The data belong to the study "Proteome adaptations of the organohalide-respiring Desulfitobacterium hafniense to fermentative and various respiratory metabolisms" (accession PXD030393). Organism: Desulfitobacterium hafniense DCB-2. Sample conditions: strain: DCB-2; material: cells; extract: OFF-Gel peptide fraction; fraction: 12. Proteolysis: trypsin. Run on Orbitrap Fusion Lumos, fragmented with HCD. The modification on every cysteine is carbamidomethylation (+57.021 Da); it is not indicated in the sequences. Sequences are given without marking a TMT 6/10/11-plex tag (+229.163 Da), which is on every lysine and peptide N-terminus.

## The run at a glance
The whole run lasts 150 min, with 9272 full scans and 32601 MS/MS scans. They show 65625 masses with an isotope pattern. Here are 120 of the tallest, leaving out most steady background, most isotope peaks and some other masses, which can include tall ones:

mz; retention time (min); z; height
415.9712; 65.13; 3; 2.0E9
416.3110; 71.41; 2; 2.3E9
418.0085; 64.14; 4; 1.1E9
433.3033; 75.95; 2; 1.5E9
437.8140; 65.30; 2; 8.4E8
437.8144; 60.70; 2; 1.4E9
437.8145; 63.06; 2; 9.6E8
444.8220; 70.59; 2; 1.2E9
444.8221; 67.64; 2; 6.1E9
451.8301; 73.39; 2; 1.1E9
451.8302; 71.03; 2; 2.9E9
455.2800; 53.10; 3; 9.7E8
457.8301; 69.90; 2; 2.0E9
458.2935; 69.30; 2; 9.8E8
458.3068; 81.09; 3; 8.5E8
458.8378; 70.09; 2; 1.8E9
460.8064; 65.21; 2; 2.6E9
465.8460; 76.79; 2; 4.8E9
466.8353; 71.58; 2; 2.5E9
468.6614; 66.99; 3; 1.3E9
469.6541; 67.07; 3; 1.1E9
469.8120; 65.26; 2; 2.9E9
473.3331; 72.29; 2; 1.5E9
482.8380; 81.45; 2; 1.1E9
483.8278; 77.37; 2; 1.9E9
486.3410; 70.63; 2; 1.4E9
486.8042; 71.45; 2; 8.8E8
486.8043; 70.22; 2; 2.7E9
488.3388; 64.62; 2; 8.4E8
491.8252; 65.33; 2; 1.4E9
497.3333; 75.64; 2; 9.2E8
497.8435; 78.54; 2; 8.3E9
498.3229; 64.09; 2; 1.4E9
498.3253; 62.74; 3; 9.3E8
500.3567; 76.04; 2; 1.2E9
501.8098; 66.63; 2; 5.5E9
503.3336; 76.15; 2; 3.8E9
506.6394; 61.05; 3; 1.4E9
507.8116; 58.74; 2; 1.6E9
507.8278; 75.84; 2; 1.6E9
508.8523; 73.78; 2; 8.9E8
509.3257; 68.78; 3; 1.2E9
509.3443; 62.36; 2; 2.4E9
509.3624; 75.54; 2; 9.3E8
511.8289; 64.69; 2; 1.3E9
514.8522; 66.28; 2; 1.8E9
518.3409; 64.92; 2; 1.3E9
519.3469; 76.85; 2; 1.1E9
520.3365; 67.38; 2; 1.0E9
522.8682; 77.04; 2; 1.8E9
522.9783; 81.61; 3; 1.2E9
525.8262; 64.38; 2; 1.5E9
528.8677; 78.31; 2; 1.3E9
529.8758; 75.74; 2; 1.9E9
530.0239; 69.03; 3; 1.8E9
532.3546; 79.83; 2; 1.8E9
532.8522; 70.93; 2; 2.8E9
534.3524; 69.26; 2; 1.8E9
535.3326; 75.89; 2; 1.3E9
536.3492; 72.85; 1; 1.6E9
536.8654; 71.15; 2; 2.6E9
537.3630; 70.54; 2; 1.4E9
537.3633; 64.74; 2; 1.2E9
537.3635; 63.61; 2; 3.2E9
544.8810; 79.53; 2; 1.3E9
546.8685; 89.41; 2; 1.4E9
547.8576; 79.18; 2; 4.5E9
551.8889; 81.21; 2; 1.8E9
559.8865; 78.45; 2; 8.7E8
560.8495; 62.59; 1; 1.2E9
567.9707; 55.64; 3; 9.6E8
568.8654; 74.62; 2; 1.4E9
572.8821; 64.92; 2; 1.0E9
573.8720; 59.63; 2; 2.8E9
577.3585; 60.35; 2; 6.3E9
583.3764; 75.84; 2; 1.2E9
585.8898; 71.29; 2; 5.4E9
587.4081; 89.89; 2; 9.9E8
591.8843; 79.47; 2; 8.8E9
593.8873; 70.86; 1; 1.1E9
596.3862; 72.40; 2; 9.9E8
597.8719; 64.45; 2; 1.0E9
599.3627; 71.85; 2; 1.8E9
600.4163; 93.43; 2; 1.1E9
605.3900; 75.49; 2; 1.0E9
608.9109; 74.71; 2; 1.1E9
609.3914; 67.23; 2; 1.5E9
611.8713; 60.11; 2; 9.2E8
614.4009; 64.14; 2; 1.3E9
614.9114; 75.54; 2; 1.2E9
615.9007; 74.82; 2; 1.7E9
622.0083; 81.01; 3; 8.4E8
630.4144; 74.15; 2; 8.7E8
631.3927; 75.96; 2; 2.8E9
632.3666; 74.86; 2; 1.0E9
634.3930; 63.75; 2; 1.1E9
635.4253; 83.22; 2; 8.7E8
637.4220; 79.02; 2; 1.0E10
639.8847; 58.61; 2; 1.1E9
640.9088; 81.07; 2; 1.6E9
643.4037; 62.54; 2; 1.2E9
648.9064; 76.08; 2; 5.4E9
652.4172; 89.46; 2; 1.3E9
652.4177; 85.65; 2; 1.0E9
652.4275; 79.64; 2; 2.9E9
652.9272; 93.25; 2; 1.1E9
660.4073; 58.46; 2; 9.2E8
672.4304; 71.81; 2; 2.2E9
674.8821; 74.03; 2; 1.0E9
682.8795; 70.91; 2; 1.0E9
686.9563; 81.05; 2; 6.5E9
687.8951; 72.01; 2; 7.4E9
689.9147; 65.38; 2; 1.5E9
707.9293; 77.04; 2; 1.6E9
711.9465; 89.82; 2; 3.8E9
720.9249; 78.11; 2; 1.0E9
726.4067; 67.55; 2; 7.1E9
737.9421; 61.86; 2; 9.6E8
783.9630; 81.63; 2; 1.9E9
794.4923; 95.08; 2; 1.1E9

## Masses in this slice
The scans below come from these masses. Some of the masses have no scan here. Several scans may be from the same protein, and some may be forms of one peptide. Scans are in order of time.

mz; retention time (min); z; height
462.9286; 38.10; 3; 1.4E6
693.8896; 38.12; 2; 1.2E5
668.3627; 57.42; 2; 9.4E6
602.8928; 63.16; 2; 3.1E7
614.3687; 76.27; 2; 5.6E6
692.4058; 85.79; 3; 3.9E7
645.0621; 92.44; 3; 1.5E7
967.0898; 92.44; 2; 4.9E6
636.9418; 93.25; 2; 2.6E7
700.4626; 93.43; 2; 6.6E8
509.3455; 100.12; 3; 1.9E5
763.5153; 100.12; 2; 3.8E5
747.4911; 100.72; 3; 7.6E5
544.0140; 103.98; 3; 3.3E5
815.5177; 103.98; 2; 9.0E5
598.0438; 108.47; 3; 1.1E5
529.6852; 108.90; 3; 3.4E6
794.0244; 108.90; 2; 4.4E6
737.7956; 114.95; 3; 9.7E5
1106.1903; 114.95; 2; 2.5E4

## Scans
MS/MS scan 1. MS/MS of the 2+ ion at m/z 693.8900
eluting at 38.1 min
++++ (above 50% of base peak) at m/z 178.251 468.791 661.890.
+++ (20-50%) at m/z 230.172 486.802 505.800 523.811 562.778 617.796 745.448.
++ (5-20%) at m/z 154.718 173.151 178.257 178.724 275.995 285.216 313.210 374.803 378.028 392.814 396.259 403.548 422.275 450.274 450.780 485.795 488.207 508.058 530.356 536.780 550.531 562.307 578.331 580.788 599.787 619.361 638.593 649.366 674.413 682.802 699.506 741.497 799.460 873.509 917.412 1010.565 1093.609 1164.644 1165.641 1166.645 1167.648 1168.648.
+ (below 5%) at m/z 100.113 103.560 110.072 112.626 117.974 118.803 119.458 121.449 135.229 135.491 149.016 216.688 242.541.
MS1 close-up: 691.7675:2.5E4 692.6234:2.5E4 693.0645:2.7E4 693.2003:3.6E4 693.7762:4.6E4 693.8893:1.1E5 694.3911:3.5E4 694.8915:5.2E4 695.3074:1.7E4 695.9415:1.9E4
Fragment matches:
| m/z | ion |
|---|---|
| 530.356 | y3 |
| 674.413 | y5 |
| 745.448 | y6 |
| 873.509 | y7 |
| 1010.565 | y8 |
| 450.274 | b2-CH4SO |
| 578.331 | b3-CH4SO |
| 649.366 | b4-CH4SO |
| 661.890 | prec-CH4SO 2+ |
| 110.072 | H immonium |
| 230.172 | intact tag |
Sequence: M[Oxidation]HQASGGPK, probability 0.90
Protein: Radical SAM domain protein (Dhaf_1782, B8FQD8)

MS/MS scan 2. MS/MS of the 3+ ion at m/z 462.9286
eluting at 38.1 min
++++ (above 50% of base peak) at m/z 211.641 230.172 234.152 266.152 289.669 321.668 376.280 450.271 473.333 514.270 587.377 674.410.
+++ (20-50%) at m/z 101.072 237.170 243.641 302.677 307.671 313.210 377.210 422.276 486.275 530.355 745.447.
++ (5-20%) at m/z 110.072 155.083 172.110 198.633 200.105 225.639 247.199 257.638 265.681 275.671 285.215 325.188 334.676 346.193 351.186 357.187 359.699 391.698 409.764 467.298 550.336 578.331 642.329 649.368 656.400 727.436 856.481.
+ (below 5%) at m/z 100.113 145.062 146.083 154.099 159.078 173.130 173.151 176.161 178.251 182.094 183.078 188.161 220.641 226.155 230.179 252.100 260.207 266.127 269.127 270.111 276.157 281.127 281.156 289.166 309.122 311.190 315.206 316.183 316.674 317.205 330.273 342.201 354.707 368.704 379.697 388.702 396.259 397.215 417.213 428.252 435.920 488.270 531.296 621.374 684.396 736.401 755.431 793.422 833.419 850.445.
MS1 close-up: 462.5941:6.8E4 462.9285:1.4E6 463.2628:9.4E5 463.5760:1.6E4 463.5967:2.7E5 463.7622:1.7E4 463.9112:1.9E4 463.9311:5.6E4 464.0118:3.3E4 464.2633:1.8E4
Same neutral mass as scan 1, in a different charge state and at about the same time. Recurring here: scan 1's y3, y5 and y6.
Fragment matches:
| m/z | ion |
|---|---|
| 376.280 | y1 |
| 473.333 | y2 |
| 237.170 | y2 2+ |
| 530.355 | y3 |
| 265.681 | y3 2+ |
| 587.377 | y4 |
| 674.410 | y5 |
| 745.447 | y6 |
| 377.210 | b1 |
| 514.270 | b2 |
| 257.638 | b2 2+ |
| 642.329 | b3 |
| 321.668 | b3 2+ |
| 357.187 | b4 2+ |
| 656.400 | y5-H2O |
| 727.436 | y6-H2O |
| 856.481 | y7-NH3 |
| 428.252 | y7-H2O 2+ |
| 450.271 | b2-CH4SO |
| 578.331 | b3-CH4SO |
| 649.368 | b4-CH4SO |
| 736.401 | b5-CH4SO |
| 391.698 | b5-H2O 2+ |
| 793.422 | b6-CH4SO |
| 850.445 | b7-CH4SO |
| 486.275 | a2 |
| 145.062 | internal SG |
| 155.083 | internal GP |
| 159.078 | internal AS |
| 172.110 | internal QA-CO |
| 200.105 | internal QA |
| 266.127 | internal HQ |
| 101.072 | Q immonium |
| 110.072 | H immonium |
| 230.172 | intact tag |
Sequence: M[Oxidation]HQASGGPK, probability 0.99
Protein: Radical SAM domain protein (Dhaf_1782, B8FQD8)

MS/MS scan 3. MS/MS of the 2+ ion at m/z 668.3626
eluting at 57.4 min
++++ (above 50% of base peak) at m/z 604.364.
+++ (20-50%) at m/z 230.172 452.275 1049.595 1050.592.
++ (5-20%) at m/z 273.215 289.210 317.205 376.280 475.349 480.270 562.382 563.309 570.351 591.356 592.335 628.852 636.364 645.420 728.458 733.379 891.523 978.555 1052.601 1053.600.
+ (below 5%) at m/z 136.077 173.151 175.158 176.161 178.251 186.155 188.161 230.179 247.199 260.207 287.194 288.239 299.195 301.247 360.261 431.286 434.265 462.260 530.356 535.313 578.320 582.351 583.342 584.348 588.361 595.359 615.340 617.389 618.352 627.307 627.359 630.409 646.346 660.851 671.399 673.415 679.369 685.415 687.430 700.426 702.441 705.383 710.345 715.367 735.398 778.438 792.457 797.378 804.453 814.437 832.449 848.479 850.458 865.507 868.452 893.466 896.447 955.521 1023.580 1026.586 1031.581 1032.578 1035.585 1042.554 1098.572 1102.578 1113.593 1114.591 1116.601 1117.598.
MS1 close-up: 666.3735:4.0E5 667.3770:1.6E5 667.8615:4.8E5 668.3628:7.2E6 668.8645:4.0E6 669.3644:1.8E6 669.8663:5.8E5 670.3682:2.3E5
Fragment matches:
| m/z | ion |
|---|---|
| 376.280 | y1 |
| 475.349 | y2 |
| 562.382 | y3 |
| 317.205 | b1 |
| 480.270 | b2 |
| 627.307 | b3 |
| 645.420 | y4-CH4SO |
| 792.457 | y5-CH4SO |
| 955.521 | y6-CH4SO |
| 462.260 | b2-H2O |
| 563.309 | b3-CH4SO |
| 710.345 | b4-CH4SO |
| 797.378 | b5-CH4SO |
| 896.447 | b6-CH4SO |
| 289.210 | a1 |
| 452.275 | a2 |
| 636.364 | prec-CH4SO 2+ |
| 136.077 | Y immonium |
| 230.172 | intact tag |
Sequence: SYM[Oxidation]M[Oxidation]SVK, probability 0.99
Protein: Nucleotide-binding protein Dhaf_4722 (Dhaf_4722, B8FYW5)

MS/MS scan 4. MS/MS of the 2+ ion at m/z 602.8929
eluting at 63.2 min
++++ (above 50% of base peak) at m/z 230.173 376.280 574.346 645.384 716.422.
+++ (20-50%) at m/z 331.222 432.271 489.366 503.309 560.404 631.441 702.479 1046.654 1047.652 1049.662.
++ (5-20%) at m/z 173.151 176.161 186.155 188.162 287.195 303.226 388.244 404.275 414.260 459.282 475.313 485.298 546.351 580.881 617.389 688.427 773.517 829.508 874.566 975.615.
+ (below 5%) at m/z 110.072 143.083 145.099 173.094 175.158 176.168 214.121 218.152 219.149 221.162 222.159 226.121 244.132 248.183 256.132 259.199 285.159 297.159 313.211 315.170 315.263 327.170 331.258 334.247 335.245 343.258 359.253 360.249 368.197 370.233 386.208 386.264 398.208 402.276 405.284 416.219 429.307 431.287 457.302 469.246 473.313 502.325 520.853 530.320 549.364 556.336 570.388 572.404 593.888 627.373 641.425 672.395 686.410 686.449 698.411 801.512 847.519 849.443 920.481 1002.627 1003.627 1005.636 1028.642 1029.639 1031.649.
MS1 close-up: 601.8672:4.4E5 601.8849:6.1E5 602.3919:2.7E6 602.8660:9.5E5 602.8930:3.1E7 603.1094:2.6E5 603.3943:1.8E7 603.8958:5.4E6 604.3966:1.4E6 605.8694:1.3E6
Fragment matches:
| m/z | ion |
|---|---|
| 376.280 | y1 |
| 489.366 | y2 |
| 560.404 | y3 |
| 631.441 | y4 |
| 702.479 | y5 |
| 773.517 | y6 |
| 874.566 | y7 |
| 331.222 | b1 |
| 432.271 | b2 |
| 503.309 | b3 |
| 574.346 | b4 |
| 645.384 | b5 |
| 716.422 | b6 |
| 829.508 | b7 |
| 359.253 | y1-NH3 |
| 414.260 | b2-H2O |
| 485.298 | b3-H2O |
| 556.336 | b4-H2O |
| 627.373 | b5-H2O |
| 698.411 | b6-H2O |
| 303.226 | a1 |
| 404.275 | a2 |
| 475.313 | a3 |
| 546.351 | a4 |
| 617.389 | a5 |
| 688.427 | a6 |
| 801.512 | a7 |
| 593.888 | prec-H2O 2+ |
| 143.083 | internal AA |
| 145.099 | internal TA-CO |
| 173.094 | internal TA |
| 214.121 | internal AAA |
| 226.121 | internal TAA-H2O |
| 244.132 | internal TAA |
| 285.159 | internal AAAA |
| 315.170 | internal TAAA |
| 230.173 | intact tag |
Sequence: TTAAAAIK, probability 0.99
Protein: Phage-like element pbsx protein XkdK (Dhaf_4803, B8FZ46)

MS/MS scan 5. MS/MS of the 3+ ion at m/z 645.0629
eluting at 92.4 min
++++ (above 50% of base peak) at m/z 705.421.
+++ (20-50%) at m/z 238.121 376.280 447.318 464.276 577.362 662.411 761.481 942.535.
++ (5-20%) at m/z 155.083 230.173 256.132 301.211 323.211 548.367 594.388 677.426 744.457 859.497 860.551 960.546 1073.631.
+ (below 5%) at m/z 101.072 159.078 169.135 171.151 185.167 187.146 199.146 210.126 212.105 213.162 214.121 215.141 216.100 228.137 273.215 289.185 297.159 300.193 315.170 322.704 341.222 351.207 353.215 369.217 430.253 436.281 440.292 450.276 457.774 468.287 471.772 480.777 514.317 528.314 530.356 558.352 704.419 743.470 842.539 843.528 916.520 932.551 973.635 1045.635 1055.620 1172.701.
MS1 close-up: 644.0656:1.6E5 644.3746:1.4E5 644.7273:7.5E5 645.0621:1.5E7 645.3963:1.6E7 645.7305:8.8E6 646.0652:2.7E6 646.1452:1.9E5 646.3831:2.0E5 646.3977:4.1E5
Fragment matches:
| m/z | ion |
|---|---|
| 376.280 | y1 |
| 447.318 | y2 |
| 548.367 | y3 |
| 662.411 | y4 |
| 761.481 | y5 |
| 860.551 | y6 |
| 973.635 | y7 |
| 301.211 | b1 |
| 464.276 | b2 |
| 577.362 | b3 |
| 705.421 | b4 |
| 859.497 | b6 |
| 960.546 | b7 |
| 1073.631 | b8 |
| 1172.701 | b9 |
| 530.356 | y3-H2O |
| 322.704 | y4-H2O 2+ |
| 743.470 | y5-H2O |
| 744.457 | y5-NH3 |
| 842.539 | y6-H2O |
| 843.528 | y6-NH3 |
| 942.535 | b7-H2O |
| 1055.620 | b8-H2O |
| 273.215 | a1 |
| 436.281 | a2 |
| 677.426 | a4 |
| 932.551 | a7 |
| 1045.635 | a8 |
| 155.083 | internal PG |
| 159.078 | internal GT |
| 171.151 | internal VV-CO |
| 185.167 | internal IV-CO |
| 187.146 | internal TI-CO |
| 199.146 | internal VV |
| 213.162 | internal IV |
| 214.121 | internal VN |
| 215.141 | internal TI |
| 216.100 | internal NT |
| 238.121 | internal PGT-H2O |
| 256.132 | internal PGT |
| 297.159 | internal VNT-H2O |
| 315.170 | internal VNT |
| 369.217 | internal PGTI |
| 468.287 | internal PGTIV |
| 101.072 | Q immonium |
| 230.173 | intact tag |
Sequence: AYLQPGTIVVNTAK, probability 0.99
Protein: Glycerol-3-phosphate dehydrogenase [NAD(P)+] (gpsA, Q24VA4)

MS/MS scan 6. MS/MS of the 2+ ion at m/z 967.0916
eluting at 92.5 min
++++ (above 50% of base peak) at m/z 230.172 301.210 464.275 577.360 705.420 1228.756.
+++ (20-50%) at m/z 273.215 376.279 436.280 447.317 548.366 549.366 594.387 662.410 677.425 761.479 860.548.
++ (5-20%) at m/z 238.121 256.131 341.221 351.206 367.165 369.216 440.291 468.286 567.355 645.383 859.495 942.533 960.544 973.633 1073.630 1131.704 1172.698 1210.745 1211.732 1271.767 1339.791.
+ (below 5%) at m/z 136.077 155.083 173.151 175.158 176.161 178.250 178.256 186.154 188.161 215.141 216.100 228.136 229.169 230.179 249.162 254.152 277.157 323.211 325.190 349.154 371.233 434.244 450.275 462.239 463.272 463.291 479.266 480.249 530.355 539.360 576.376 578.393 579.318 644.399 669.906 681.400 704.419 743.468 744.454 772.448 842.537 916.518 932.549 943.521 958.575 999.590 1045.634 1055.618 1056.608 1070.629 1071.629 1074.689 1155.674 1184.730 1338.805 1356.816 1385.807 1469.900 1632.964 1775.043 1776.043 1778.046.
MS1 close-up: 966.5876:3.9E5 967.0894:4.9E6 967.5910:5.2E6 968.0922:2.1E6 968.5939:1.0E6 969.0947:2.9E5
Same neutral mass as scan 5, at another charge and at about the same time. Recurring here: that scan's b9, y1, y2, y3, y4, y5, y6 and y7.
Fragment matches:
| m/z | ion |
|---|---|
| 376.279 | y1 |
| 447.317 | y2 |
| 548.366 | y3 |
| 662.410 | y4 |
| 761.479 | y5 |
| 860.548 | y6 |
| 973.633 | y7 |
| 1074.689 | y8 |
| 1131.704 | y9 |
| 1228.756 | y10 |
| 1356.816 | y11 |
| 1469.900 | y12 |
| 1632.964 | y13 |
| 301.210 | b1 |
| 464.275 | b2 |
| 577.360 | b3 |
| 705.420 | b4 |
| 859.495 | b6 |
| 960.544 | b7 |
| 1073.630 | b8 |
| 1172.698 | b9 |
| 1271.767 | b10 |
| 1385.807 | b11 |
| 530.355 | y3-H2O |
| 644.399 | y4-H2O |
| 645.383 | y4-NH3 |
| 743.468 | y5-H2O |
| 744.454 | y5-NH3 |
| 842.537 | y6-H2O |
| 1210.745 | y10-H2O |
| 1211.732 | y10-NH3 |
| 1338.805 | y11-H2O |
| 1339.791 | y11-NH3 |
| 669.906 | y11-H2O 2+ |
| 942.533 | b7-H2O |
| 943.521 | b7-NH3 |
| 1055.618 | b8-H2O |
| 1056.608 | b8-NH3 |
| 1155.674 | b9-NH3 |
| 273.215 | a1 |
| 436.280 | a2 |
| 549.366 | a3 |
| 677.425 | a4 |
| 932.549 | a7 |
| 1045.634 | a8 |
| 958.575 | prec-NH3 2+ |
| 155.083 | internal PG |
| 215.141 | internal TI |
| 216.100 | internal NT |
| 238.121 | internal PGT-H2O |
| 249.162 | internal YL-CO |
| 256.131 | internal PGT |
| 277.157 | internal YL |
| 369.216 | internal PGTI |
| 371.233 | internal GTIV |
| 468.286 | internal PGTIV |
| 567.355 | internal PGTIVV |
| 136.077 | Y immonium |
| 230.172 | intact tag |
Sequence: AYLQPGTIVVNTAK, probability 0.99
Protein: Glycerol-3-phosphate dehydrogenase [NAD(P)+] (gpsA, Q24VA4)

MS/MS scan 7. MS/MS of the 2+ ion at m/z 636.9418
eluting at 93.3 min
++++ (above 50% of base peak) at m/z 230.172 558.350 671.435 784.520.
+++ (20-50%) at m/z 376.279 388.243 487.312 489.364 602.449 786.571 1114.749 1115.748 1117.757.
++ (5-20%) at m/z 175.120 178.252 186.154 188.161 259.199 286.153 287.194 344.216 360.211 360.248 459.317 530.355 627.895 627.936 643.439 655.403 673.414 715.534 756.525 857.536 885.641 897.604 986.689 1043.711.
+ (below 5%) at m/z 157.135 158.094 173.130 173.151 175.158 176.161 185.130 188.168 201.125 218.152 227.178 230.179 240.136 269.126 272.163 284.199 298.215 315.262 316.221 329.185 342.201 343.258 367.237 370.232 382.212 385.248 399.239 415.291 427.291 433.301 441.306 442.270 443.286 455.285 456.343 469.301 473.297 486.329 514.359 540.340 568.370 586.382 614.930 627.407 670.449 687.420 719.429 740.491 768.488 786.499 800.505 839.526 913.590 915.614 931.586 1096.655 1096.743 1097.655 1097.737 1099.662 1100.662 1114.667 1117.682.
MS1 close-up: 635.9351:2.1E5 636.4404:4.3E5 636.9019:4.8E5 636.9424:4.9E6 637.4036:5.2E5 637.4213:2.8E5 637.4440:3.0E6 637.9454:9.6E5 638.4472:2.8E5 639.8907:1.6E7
Fragment matches:
| m/z | ion |
|---|---|
| 376.279 | y1 |
| 489.364 | y2 |
| 602.449 | y3 |
| 715.534 | y4 |
| 786.571 | y5 |
| 885.641 | y6 |
| 986.689 | y7 |
| 287.194 | b1 |
| 388.243 | b2 |
| 487.312 | b3 |
| 558.350 | b4 |
| 671.435 | b5 |
| 784.520 | b6 |
| 897.604 | b7 |
| 370.232 | b2-H2O |
| 469.301 | b3-H2O |
| 540.340 | b4-H2O |
| 259.199 | a1 |
| 360.248 | a2 |
| 459.317 | a3 |
| 530.355 | a4 |
| 643.439 | a5 |
| 756.525 | a6 |
| 627.936 | prec-H2O 2+ |
| 157.135 | internal AI-CO |
| 173.130 | internal TV-CO |
| 185.130 | internal AI |
| 201.125 | internal TV |
| 227.178 | internal II |
| 272.163 | internal TVA |
| 284.199 | internal VAI |
| 298.215 | internal AII |
| 385.248 | internal TVAI |
| 230.172 | intact tag |
Sequence: GTVAIILK, probability 0.99
Protein: Phage-like element pbsx protein XkdK (Dhaf_4803, B8FZ46)

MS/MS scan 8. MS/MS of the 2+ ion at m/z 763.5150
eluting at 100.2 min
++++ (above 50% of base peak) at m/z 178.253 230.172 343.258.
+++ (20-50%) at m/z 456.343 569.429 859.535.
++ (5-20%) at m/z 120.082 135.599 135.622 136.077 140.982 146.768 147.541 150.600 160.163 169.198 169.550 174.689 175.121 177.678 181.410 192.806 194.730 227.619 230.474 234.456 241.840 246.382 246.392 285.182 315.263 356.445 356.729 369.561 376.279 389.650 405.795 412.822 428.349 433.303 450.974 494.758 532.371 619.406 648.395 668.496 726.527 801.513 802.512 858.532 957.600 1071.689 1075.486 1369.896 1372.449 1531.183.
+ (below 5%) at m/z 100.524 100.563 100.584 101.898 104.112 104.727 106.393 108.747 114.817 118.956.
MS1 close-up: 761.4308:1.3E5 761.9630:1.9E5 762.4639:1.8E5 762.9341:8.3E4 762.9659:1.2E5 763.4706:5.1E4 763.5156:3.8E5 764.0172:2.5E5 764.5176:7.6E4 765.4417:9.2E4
Fragment matches:
| m/z | ion |
|---|---|
| 376.279 | y1 |
| 433.303 | y2 |
| 532.371 | y3 |
| 801.513 | y6 |
| 858.532 | y7 |
| 957.600 | y8 |
| 343.258 | b1 |
| 456.343 | b2 |
| 569.429 | b3 |
| 668.496 | b4 |
| 315.263 | a1 |
| 428.349 | a2 |
| 230.172 | intact tag |
Sequence: IIIVGPTAVGK, probability 0.99
Protein: tRNA dimethylallyltransferase (miaA, B8FWE4)

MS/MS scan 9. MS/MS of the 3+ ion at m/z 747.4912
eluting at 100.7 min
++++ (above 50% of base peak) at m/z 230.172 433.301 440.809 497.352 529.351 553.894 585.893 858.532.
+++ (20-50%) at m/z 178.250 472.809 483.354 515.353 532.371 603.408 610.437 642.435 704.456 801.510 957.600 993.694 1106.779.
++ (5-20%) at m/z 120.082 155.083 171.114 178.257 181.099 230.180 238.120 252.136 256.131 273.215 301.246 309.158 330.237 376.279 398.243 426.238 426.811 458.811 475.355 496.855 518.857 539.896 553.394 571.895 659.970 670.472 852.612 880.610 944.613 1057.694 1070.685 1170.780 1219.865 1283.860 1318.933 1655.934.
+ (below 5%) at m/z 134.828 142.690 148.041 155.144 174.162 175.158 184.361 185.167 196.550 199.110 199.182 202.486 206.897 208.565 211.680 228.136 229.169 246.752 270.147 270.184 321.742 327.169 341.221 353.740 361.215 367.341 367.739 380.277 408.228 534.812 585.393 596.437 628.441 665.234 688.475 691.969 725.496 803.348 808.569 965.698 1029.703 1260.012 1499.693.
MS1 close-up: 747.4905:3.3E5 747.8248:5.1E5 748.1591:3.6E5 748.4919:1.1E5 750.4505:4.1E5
Relative to scan 8, the neutral mass is about 714.44 Da heavier. The peaks in common include scan 8's y1, y2, y3, y6, y7 and y8. Shifted by that mass: that scan's b1 to 1057.694 (b5 here), b2 to 1170.780 (b6 here), b3 to 1283.860 (b7 here).
Fragment matches:
| m/z | ion |
|---|---|
| 376.279 | y1 |
| 433.301 | y2 |
| 532.371 | y3 |
| 603.408 | y4 |
| 704.456 | y5 |
| 801.510 | y6 |
| 858.532 | y7 |
| 957.600 | y8 |
| 1070.685 | y9 |
| 367.739 | b2 2+ |
| 944.613 | b4 |
| 472.809 | b4 2+ |
| 1057.694 | b5 |
| 529.351 | b5 2+ |
| 1170.780 | b6 |
| 585.893 | b6 2+ |
| 1283.860 | b7 |
| 642.435 | b7 2+ |
| 691.969 | b8 2+ |
| 585.393 | y4-H2O |
| 670.472 | b2-CH4SO |
| 880.610 | b4-CH4SO |
| 993.694 | b5-CH4SO |
| 1106.779 | b6-CH4SO |
| 1219.865 | b7-CH4SO |
| 1318.933 | b8-CH4SO |
| 1029.703 | a5 |
| 155.083 | internal GP |
| 171.114 | internal AV |
| 181.099 | internal PT-H2O |
| 199.110 | internal PT |
| 228.136 | internal AVG |
| 238.120 | internal GPT-H2O |
| 252.136 | internal PTA-H2O |
| 256.131 | internal GPT |
| 270.147 | internal PTA |
| 270.184 | internal IVG |
| 327.169 | internal GPTA |
| 426.238 | internal PTAVG |
| 230.172 | intact tag |
Sequence: M[Oxidation]KPLIIIVGPTAVGK, probability 0.99
Protein: tRNA dimethylallyltransferase (miaA, B8FWE4)

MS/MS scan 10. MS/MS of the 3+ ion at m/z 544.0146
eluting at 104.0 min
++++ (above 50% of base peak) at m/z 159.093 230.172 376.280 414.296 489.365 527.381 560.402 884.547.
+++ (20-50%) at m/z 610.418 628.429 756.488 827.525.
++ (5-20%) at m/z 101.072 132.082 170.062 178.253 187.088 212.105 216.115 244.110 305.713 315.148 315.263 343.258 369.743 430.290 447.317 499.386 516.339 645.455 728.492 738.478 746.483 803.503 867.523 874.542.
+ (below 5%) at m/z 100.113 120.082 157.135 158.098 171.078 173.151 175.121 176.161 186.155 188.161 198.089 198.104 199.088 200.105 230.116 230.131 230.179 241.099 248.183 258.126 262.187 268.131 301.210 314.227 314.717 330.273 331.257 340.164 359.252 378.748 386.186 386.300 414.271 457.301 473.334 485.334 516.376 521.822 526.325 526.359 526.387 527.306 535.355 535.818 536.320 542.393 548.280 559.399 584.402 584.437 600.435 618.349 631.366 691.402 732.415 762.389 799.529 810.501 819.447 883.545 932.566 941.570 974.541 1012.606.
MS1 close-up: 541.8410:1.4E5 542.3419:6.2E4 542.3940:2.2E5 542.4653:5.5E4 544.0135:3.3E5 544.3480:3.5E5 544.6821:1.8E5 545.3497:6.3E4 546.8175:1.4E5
Fragment matches:
| m/z | ion |
|---|---|
| 376.280 | y1 |
| 489.365 | y2 |
| 560.402 | y3 |
| 746.483 | y4 |
| 803.503 | y5 |
| 874.542 | y6 |
| 343.258 | b1 |
| 414.296 | b2 |
| 527.381 | b3 |
| 628.429 | b4 |
| 756.488 | b5 |
| 827.525 | b6 |
| 884.547 | b7 |
| 359.252 | y1-NH3 |
| 542.393 | y3-H2O |
| 610.418 | b4-H2O |
| 738.478 | b5-H2O |
| 810.501 | b6-NH3 |
| 867.523 | b7-NH3 |
| 315.263 | a1 |
| 386.300 | a2 |
| 499.386 | a3 |
| 600.435 | a4 |
| 728.492 | a5 |
| 799.529 | a6 |
| 200.105 | internal QA |
| 212.105 | internal TQ-H2O |
| 216.115 | internal GW-CO |
| 230.116 | internal TQ |
| 230.131 | internal WA-CO |
| 244.110 | internal GW |
| 258.126 | internal WA |
| 315.148 | internal AGW |
| 386.186 | internal AGWA |
| 101.072 | Q immonium |
| 159.093 | W immonium |
| 230.172 | intact tag |
Sequence: LAITQAGWAIK, probability 0.99
Protein: DUF4116 domain-containing protein (Dhaf_2043, B8FRU2)

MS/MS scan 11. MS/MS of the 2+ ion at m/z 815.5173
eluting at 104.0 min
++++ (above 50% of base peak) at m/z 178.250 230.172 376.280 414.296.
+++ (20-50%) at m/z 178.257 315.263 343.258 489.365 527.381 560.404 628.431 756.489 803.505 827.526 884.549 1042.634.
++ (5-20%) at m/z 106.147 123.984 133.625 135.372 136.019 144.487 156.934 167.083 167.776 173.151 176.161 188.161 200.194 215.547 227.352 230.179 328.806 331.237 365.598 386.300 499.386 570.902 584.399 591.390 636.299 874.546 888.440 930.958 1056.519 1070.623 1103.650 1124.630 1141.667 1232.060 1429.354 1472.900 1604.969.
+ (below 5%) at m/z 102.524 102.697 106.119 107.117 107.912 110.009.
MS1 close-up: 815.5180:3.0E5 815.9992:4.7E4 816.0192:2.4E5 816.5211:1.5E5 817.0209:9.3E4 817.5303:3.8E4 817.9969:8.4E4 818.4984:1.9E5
The same neutral mass as scan 10, at another charge and at about the same time. Shared peaks include scan 10's b5, b6, b7, y1, y2, y3, y5 and y6.
Fragment matches:
| m/z | ion |
|---|---|
| 376.280 | y1 |
| 489.365 | y2 |
| 560.404 | y3 |
| 803.505 | y5 |
| 874.546 | y6 |
| 1103.650 | y8 |
| 343.258 | b1 |
| 414.296 | b2 |
| 527.381 | b3 |
| 628.431 | b4 |
| 756.489 | b5 |
| 827.526 | b6 |
| 884.549 | b7 |
| 1070.623 | b8 |
| 1141.667 | b9 |
| 1124.630 | b9-NH3 |
| 315.263 | a1 |
| 386.300 | a2 |
| 499.386 | a3 |
| 1042.634 | a8 |
| 230.172 | intact tag |
Sequence: LAITQAGWAIK, probability 0.99
Protein: DUF4116 domain-containing protein (Dhaf_2043, B8FRU2)

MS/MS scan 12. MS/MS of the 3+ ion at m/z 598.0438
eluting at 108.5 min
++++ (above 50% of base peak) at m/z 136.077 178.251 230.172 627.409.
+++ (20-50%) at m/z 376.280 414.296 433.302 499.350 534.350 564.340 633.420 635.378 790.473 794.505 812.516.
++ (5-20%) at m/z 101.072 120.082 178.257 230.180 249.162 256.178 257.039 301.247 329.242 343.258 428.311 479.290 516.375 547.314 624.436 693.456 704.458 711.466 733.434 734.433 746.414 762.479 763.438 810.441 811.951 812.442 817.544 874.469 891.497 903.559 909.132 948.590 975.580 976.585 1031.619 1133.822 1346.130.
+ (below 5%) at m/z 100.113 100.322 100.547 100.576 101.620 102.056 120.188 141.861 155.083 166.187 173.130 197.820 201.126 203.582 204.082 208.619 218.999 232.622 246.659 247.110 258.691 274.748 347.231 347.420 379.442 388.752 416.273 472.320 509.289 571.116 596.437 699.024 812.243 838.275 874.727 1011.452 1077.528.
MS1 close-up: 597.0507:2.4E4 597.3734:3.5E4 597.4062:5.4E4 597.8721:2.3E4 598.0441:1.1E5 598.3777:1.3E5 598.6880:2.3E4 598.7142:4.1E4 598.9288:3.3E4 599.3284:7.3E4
Fragment matches:
| m/z | ion |
|---|---|
| 376.280 | y1 |
| 433.302 | y2 |
| 534.350 | y3 |
| 633.420 | y4 |
| 704.458 | y5 |
| 817.544 | y6 |
| 343.258 | b1 |
| 414.296 | b2 |
| 624.436 | b4 |
| 711.466 | b5 |
| 812.516 | b6 |
| 975.580 | b7 |
| 416.273 | y2-NH3 |
| 693.456 | b5-H2O |
| 794.505 | b6-H2O |
| 596.437 | a4 |
| 136.077 | Y immonium |
| 230.172 | intact tag |
| 976.585 | b7 iso1 |
Sequence: LAPISTYIAVTGK, probability 0.99
Protein: Radical SAM domain protein (Dhaf_1782, B8FQD8)

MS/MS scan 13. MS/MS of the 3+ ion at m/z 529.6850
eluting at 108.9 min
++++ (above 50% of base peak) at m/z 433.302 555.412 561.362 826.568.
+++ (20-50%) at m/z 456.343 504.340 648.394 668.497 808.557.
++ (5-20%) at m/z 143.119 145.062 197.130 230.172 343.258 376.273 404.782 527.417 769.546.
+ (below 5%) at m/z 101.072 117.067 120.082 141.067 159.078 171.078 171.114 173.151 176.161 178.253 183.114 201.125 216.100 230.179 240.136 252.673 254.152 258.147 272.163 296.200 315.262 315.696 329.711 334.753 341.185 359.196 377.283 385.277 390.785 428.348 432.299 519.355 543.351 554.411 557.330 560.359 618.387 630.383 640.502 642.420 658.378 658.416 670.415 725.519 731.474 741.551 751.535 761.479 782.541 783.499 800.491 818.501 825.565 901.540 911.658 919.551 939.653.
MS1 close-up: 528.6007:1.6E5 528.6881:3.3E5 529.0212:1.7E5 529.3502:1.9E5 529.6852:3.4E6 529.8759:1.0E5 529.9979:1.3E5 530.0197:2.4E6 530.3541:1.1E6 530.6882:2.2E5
Fragment matches:
| m/z | ion |
|---|---|
| 433.302 | y2 |
| 504.340 | y3 |
| 252.673 | y3 2+ |
| 561.362 | y4 |
| 648.394 | y5 |
| 761.479 | y6 |
| 818.501 | y7 |
| 919.551 | y8 |
| 343.258 | b1 |
| 456.343 | b2 |
| 555.412 | b3 |
| 668.497 | b4 |
| 769.546 | b5 |
| 826.568 | b6 |
| 939.653 | b7 |
| 543.351 | y4-H2O |
| 630.383 | y5-H2O |
| 315.696 | y5-H2O 2+ |
| 800.491 | y7-H2O |
| 901.540 | y8-H2O |
| 751.535 | b5-H2O |
| 808.557 | b6-H2O |
| 315.262 | a1 |
| 428.348 | a2 |
| 527.417 | a3 |
| 640.502 | a4 |
| 741.551 | a5 |
| 911.658 | a7 |
| 117.067 | internal SG-CO |
| 141.067 | internal TG-H2O |
| 143.119 | internal GL-CO |
| 145.062 | internal SG |
| 159.078 | internal TG |
| 171.114 | internal GL |
| 183.114 | internal LS-H2O |
| 201.125 | internal LS |
| 216.100 | internal SGA |
| 240.136 | internal GLS-H2O |
| 254.152 | internal ITG-H2O |
| 258.147 | internal GLS |
| 272.163 | internal ITG |
| 359.196 | internal TGLS |
| 230.172 | intact tag |
Sequence: LLVITGLSGAGK, probability 0.99
Protein: Nucleotide-binding protein Dhaf_4722 (Dhaf_4722, B8FYW5)

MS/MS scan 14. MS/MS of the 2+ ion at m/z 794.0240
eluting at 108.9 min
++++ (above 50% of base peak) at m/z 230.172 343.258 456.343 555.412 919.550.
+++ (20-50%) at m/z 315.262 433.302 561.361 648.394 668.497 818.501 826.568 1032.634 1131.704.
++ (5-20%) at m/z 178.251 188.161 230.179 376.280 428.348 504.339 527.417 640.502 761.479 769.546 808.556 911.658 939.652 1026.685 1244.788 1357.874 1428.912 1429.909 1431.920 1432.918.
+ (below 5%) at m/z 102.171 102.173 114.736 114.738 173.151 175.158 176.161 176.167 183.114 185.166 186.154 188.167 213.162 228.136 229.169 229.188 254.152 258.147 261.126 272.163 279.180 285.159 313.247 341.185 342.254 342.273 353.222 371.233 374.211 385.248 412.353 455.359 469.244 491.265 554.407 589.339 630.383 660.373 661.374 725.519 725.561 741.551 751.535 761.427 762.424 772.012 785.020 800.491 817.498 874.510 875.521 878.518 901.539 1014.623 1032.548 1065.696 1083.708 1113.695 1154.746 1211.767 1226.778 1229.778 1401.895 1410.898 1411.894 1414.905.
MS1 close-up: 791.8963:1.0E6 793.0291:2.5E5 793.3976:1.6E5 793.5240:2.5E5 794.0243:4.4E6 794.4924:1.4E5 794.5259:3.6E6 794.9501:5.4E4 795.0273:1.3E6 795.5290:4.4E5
The same neutral mass as scan 13, at another charge and at about the same time. Shared peaks include scan 13's b7, y2, y3, y4, y5, y6, y7 and y8.
Fragment matches:
| m/z | ion |
|---|---|
| 376.280 | y1 |
| 433.302 | y2 |
| 504.339 | y3 |
| 561.361 | y4 |
| 648.394 | y5 |
| 761.479 | y6 |
| 818.501 | y7 |
| 919.550 | y8 |
| 1032.634 | y9 |
| 1131.704 | y10 |
| 1244.788 | y11 |
| 343.258 | b1 |
| 456.343 | b2 |
| 555.412 | b3 |
| 668.497 | b4 |
| 769.546 | b5 |
| 826.568 | b6 |
| 939.652 | b7 |
| 1026.685 | b8 |
| 1083.708 | b9 |
| 1154.746 | b10 |
| 1211.767 | b11 |
| 630.383 | y5-H2O |
| 800.491 | y7-H2O |
| 901.539 | y8-H2O |
| 1014.623 | y9-H2O |
| 1113.695 | y10-H2O |
| 1226.778 | y11-H2O |
| 751.535 | b5-H2O |
| 808.556 | b6-H2O |
| 1065.696 | b9-H2O |
| 315.262 | a1 |
| 428.348 | a2 |
| 527.417 | a3 |
| 640.502 | a4 |
| 741.551 | a5 |
| 911.658 | a7 |
| 785.020 | prec-H2O 2+ |
| 185.166 | internal LV-CO |
| 213.162 | internal LV |
| 254.152 | internal ITG-H2O |
| 258.147 | internal GLS |
| 272.163 | internal ITG |
| 371.233 | internal VITG |
| 385.248 | internal ITGL |
| 230.172 | intact tag |
Sequence: LLVITGLSGAGK, probability 0.99
Protein: Nucleotide-binding protein Dhaf_4722 (Dhaf_4722, B8FYW5)

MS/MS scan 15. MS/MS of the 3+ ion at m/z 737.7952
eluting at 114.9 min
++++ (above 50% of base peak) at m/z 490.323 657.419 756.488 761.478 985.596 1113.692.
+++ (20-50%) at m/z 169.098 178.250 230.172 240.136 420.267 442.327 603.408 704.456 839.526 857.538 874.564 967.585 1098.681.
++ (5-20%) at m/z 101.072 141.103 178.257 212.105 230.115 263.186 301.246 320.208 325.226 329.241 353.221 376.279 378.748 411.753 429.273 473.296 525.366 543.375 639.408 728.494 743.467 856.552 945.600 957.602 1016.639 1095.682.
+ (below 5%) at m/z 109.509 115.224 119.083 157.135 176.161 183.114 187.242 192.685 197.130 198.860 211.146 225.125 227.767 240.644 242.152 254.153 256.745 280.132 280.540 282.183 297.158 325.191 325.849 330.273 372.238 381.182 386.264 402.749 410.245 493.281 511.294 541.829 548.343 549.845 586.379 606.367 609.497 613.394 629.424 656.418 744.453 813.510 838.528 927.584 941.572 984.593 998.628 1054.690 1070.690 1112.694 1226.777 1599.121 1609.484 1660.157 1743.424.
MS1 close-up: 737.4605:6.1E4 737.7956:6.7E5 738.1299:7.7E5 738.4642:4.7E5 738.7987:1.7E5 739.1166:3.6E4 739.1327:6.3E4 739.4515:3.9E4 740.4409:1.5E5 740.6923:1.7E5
Fragment matches:
| m/z | ion |
|---|---|
| 376.279 | y1 |
| 490.323 | y2 |
| 603.408 | y3 |
| 704.456 | y4 |
| 761.478 | y5 |
| 874.564 | y6 |
| 945.600 | y7 |
| 1016.639 | y8 |
| 1113.692 | y9 |
| 1226.777 | y10 |
| 329.241 | b1 |
| 442.327 | b2 |
| 543.375 | b3 |
| 657.419 | b4 |
| 756.488 | b5 |
| 857.538 | b6 |
| 985.596 | b7 |
| 1098.681 | b8 |
| 586.379 | y3-NH3 |
| 743.467 | y5-H2O |
| 744.453 | y5-NH3 |
| 372.238 | y5-H2O 2+ |
| 856.552 | y6-H2O |
| 429.273 | y6-NH3 2+ |
| 927.584 | y7-H2O |
| 998.628 | y8-H2O |
| 1095.682 | y9-H2O |
| 548.343 | y9-H2O 2+ |
| 525.366 | b3-H2O |
| 639.408 | b4-H2O |
| 839.526 | b6-H2O |
| 967.585 | b7-H2O |
| 301.246 | a1 |
| 629.424 | a4 |
| 728.494 | a5 |
| 957.602 | a7 |
| 1070.690 | a8 |
| 141.103 | internal PA-CO |
| 169.098 | internal PA |
| 211.146 | internal IP |
| 212.105 | internal TQ-H2O |
| 230.115 | internal TQ |
| 240.136 | internal PAA |
| 242.152 | internal QI |
| 282.183 | internal IPA |
| 353.221 | internal IPAA |
| 410.245 | internal QIPA |
| 511.294 | internal PAALGT |
| 101.072 | Q immonium |
| 230.172 | intact tag |
Sequence: VLTNVTQIPAALGTLNK, probability 0.99
Protein: Phage-like element pbsx protein XkdK (Dhaf_4803, B8FZ46)

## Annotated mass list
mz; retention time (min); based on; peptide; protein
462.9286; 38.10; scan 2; M[Oxidation]HQASGGPK; Radical SAM domain protein (B8FQD8)
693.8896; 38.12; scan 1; M[Oxidation]HQASGGPK; Radical SAM domain protein (B8FQD8)
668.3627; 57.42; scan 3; SYM[Oxidation]M[Oxidation]SVK; Dhaf_4722
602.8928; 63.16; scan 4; TTAAAAIK; Phage-like element pbsx protein XkdK (B8FZ46)
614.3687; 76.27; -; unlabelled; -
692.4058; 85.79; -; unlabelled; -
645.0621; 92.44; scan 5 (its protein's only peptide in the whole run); AYLQPGTIVVNTAK; gpsA (rests on one peptide)
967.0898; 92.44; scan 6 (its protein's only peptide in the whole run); AYLQPGTIVVNTAK; gpsA (rests on one peptide)
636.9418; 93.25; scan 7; GTVAIILK; Phage-like element pbsx protein XkdK (B8FZ46)
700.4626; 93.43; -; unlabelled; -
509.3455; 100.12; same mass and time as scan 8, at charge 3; IIIVGPTAVGK; miaA
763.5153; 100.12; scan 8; IIIVGPTAVGK; miaA
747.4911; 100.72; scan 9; M[Oxidation]KPLIIIVGPTAVGK; miaA
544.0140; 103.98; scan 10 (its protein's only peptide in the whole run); LAITQAGWAIK; DUF4116 domain-containing protein (B8FRU2) (rests on one peptide)
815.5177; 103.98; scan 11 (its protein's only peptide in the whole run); LAITQAGWAIK; DUF4116 domain-containing protein (B8FRU2) (rests on one peptide)
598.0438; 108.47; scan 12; LAPISTYIAVTGK; Radical SAM domain protein (B8FQD8)
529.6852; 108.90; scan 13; LLVITGLSGAGK; Dhaf_4722
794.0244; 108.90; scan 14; LLVITGLSGAGK; Dhaf_4722
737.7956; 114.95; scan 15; VLTNVTQIPAALGTLNK; Phage-like element pbsx protein XkdK (B8FZ46)
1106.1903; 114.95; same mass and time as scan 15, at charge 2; VLTNVTQIPAALGTLNK; Phage-like element pbsx protein XkdK (B8FZ46)

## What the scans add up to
- Scans 1, 2 and 12: 2 peptides of Radical SAM domain protein (Dhaf_1782, B8FQD8). These scans cover residues 95-107 and 369-377 of its 404 residues.
- Scans 3, 13 and 14: 2 peptides of Nucleotide-binding protein Dhaf_4722 (Dhaf_4722, B8FYW5). These scans cover residues 8-19 and 277-283 of its 297 residues.
- Scans 4, 7 and 15: 3 peptides of Phage-like element pbsx protein XkdK (Dhaf_4803, B8FZ46). These scans cover residues 12-19, 24-31 and 42-58 of its 356 residues.
- Scans 8 and 9: 2 peptides of tRNA dimethylallyltransferase (miaA, B8FWE4). These scans cover residues 1-15 of its 314 residues.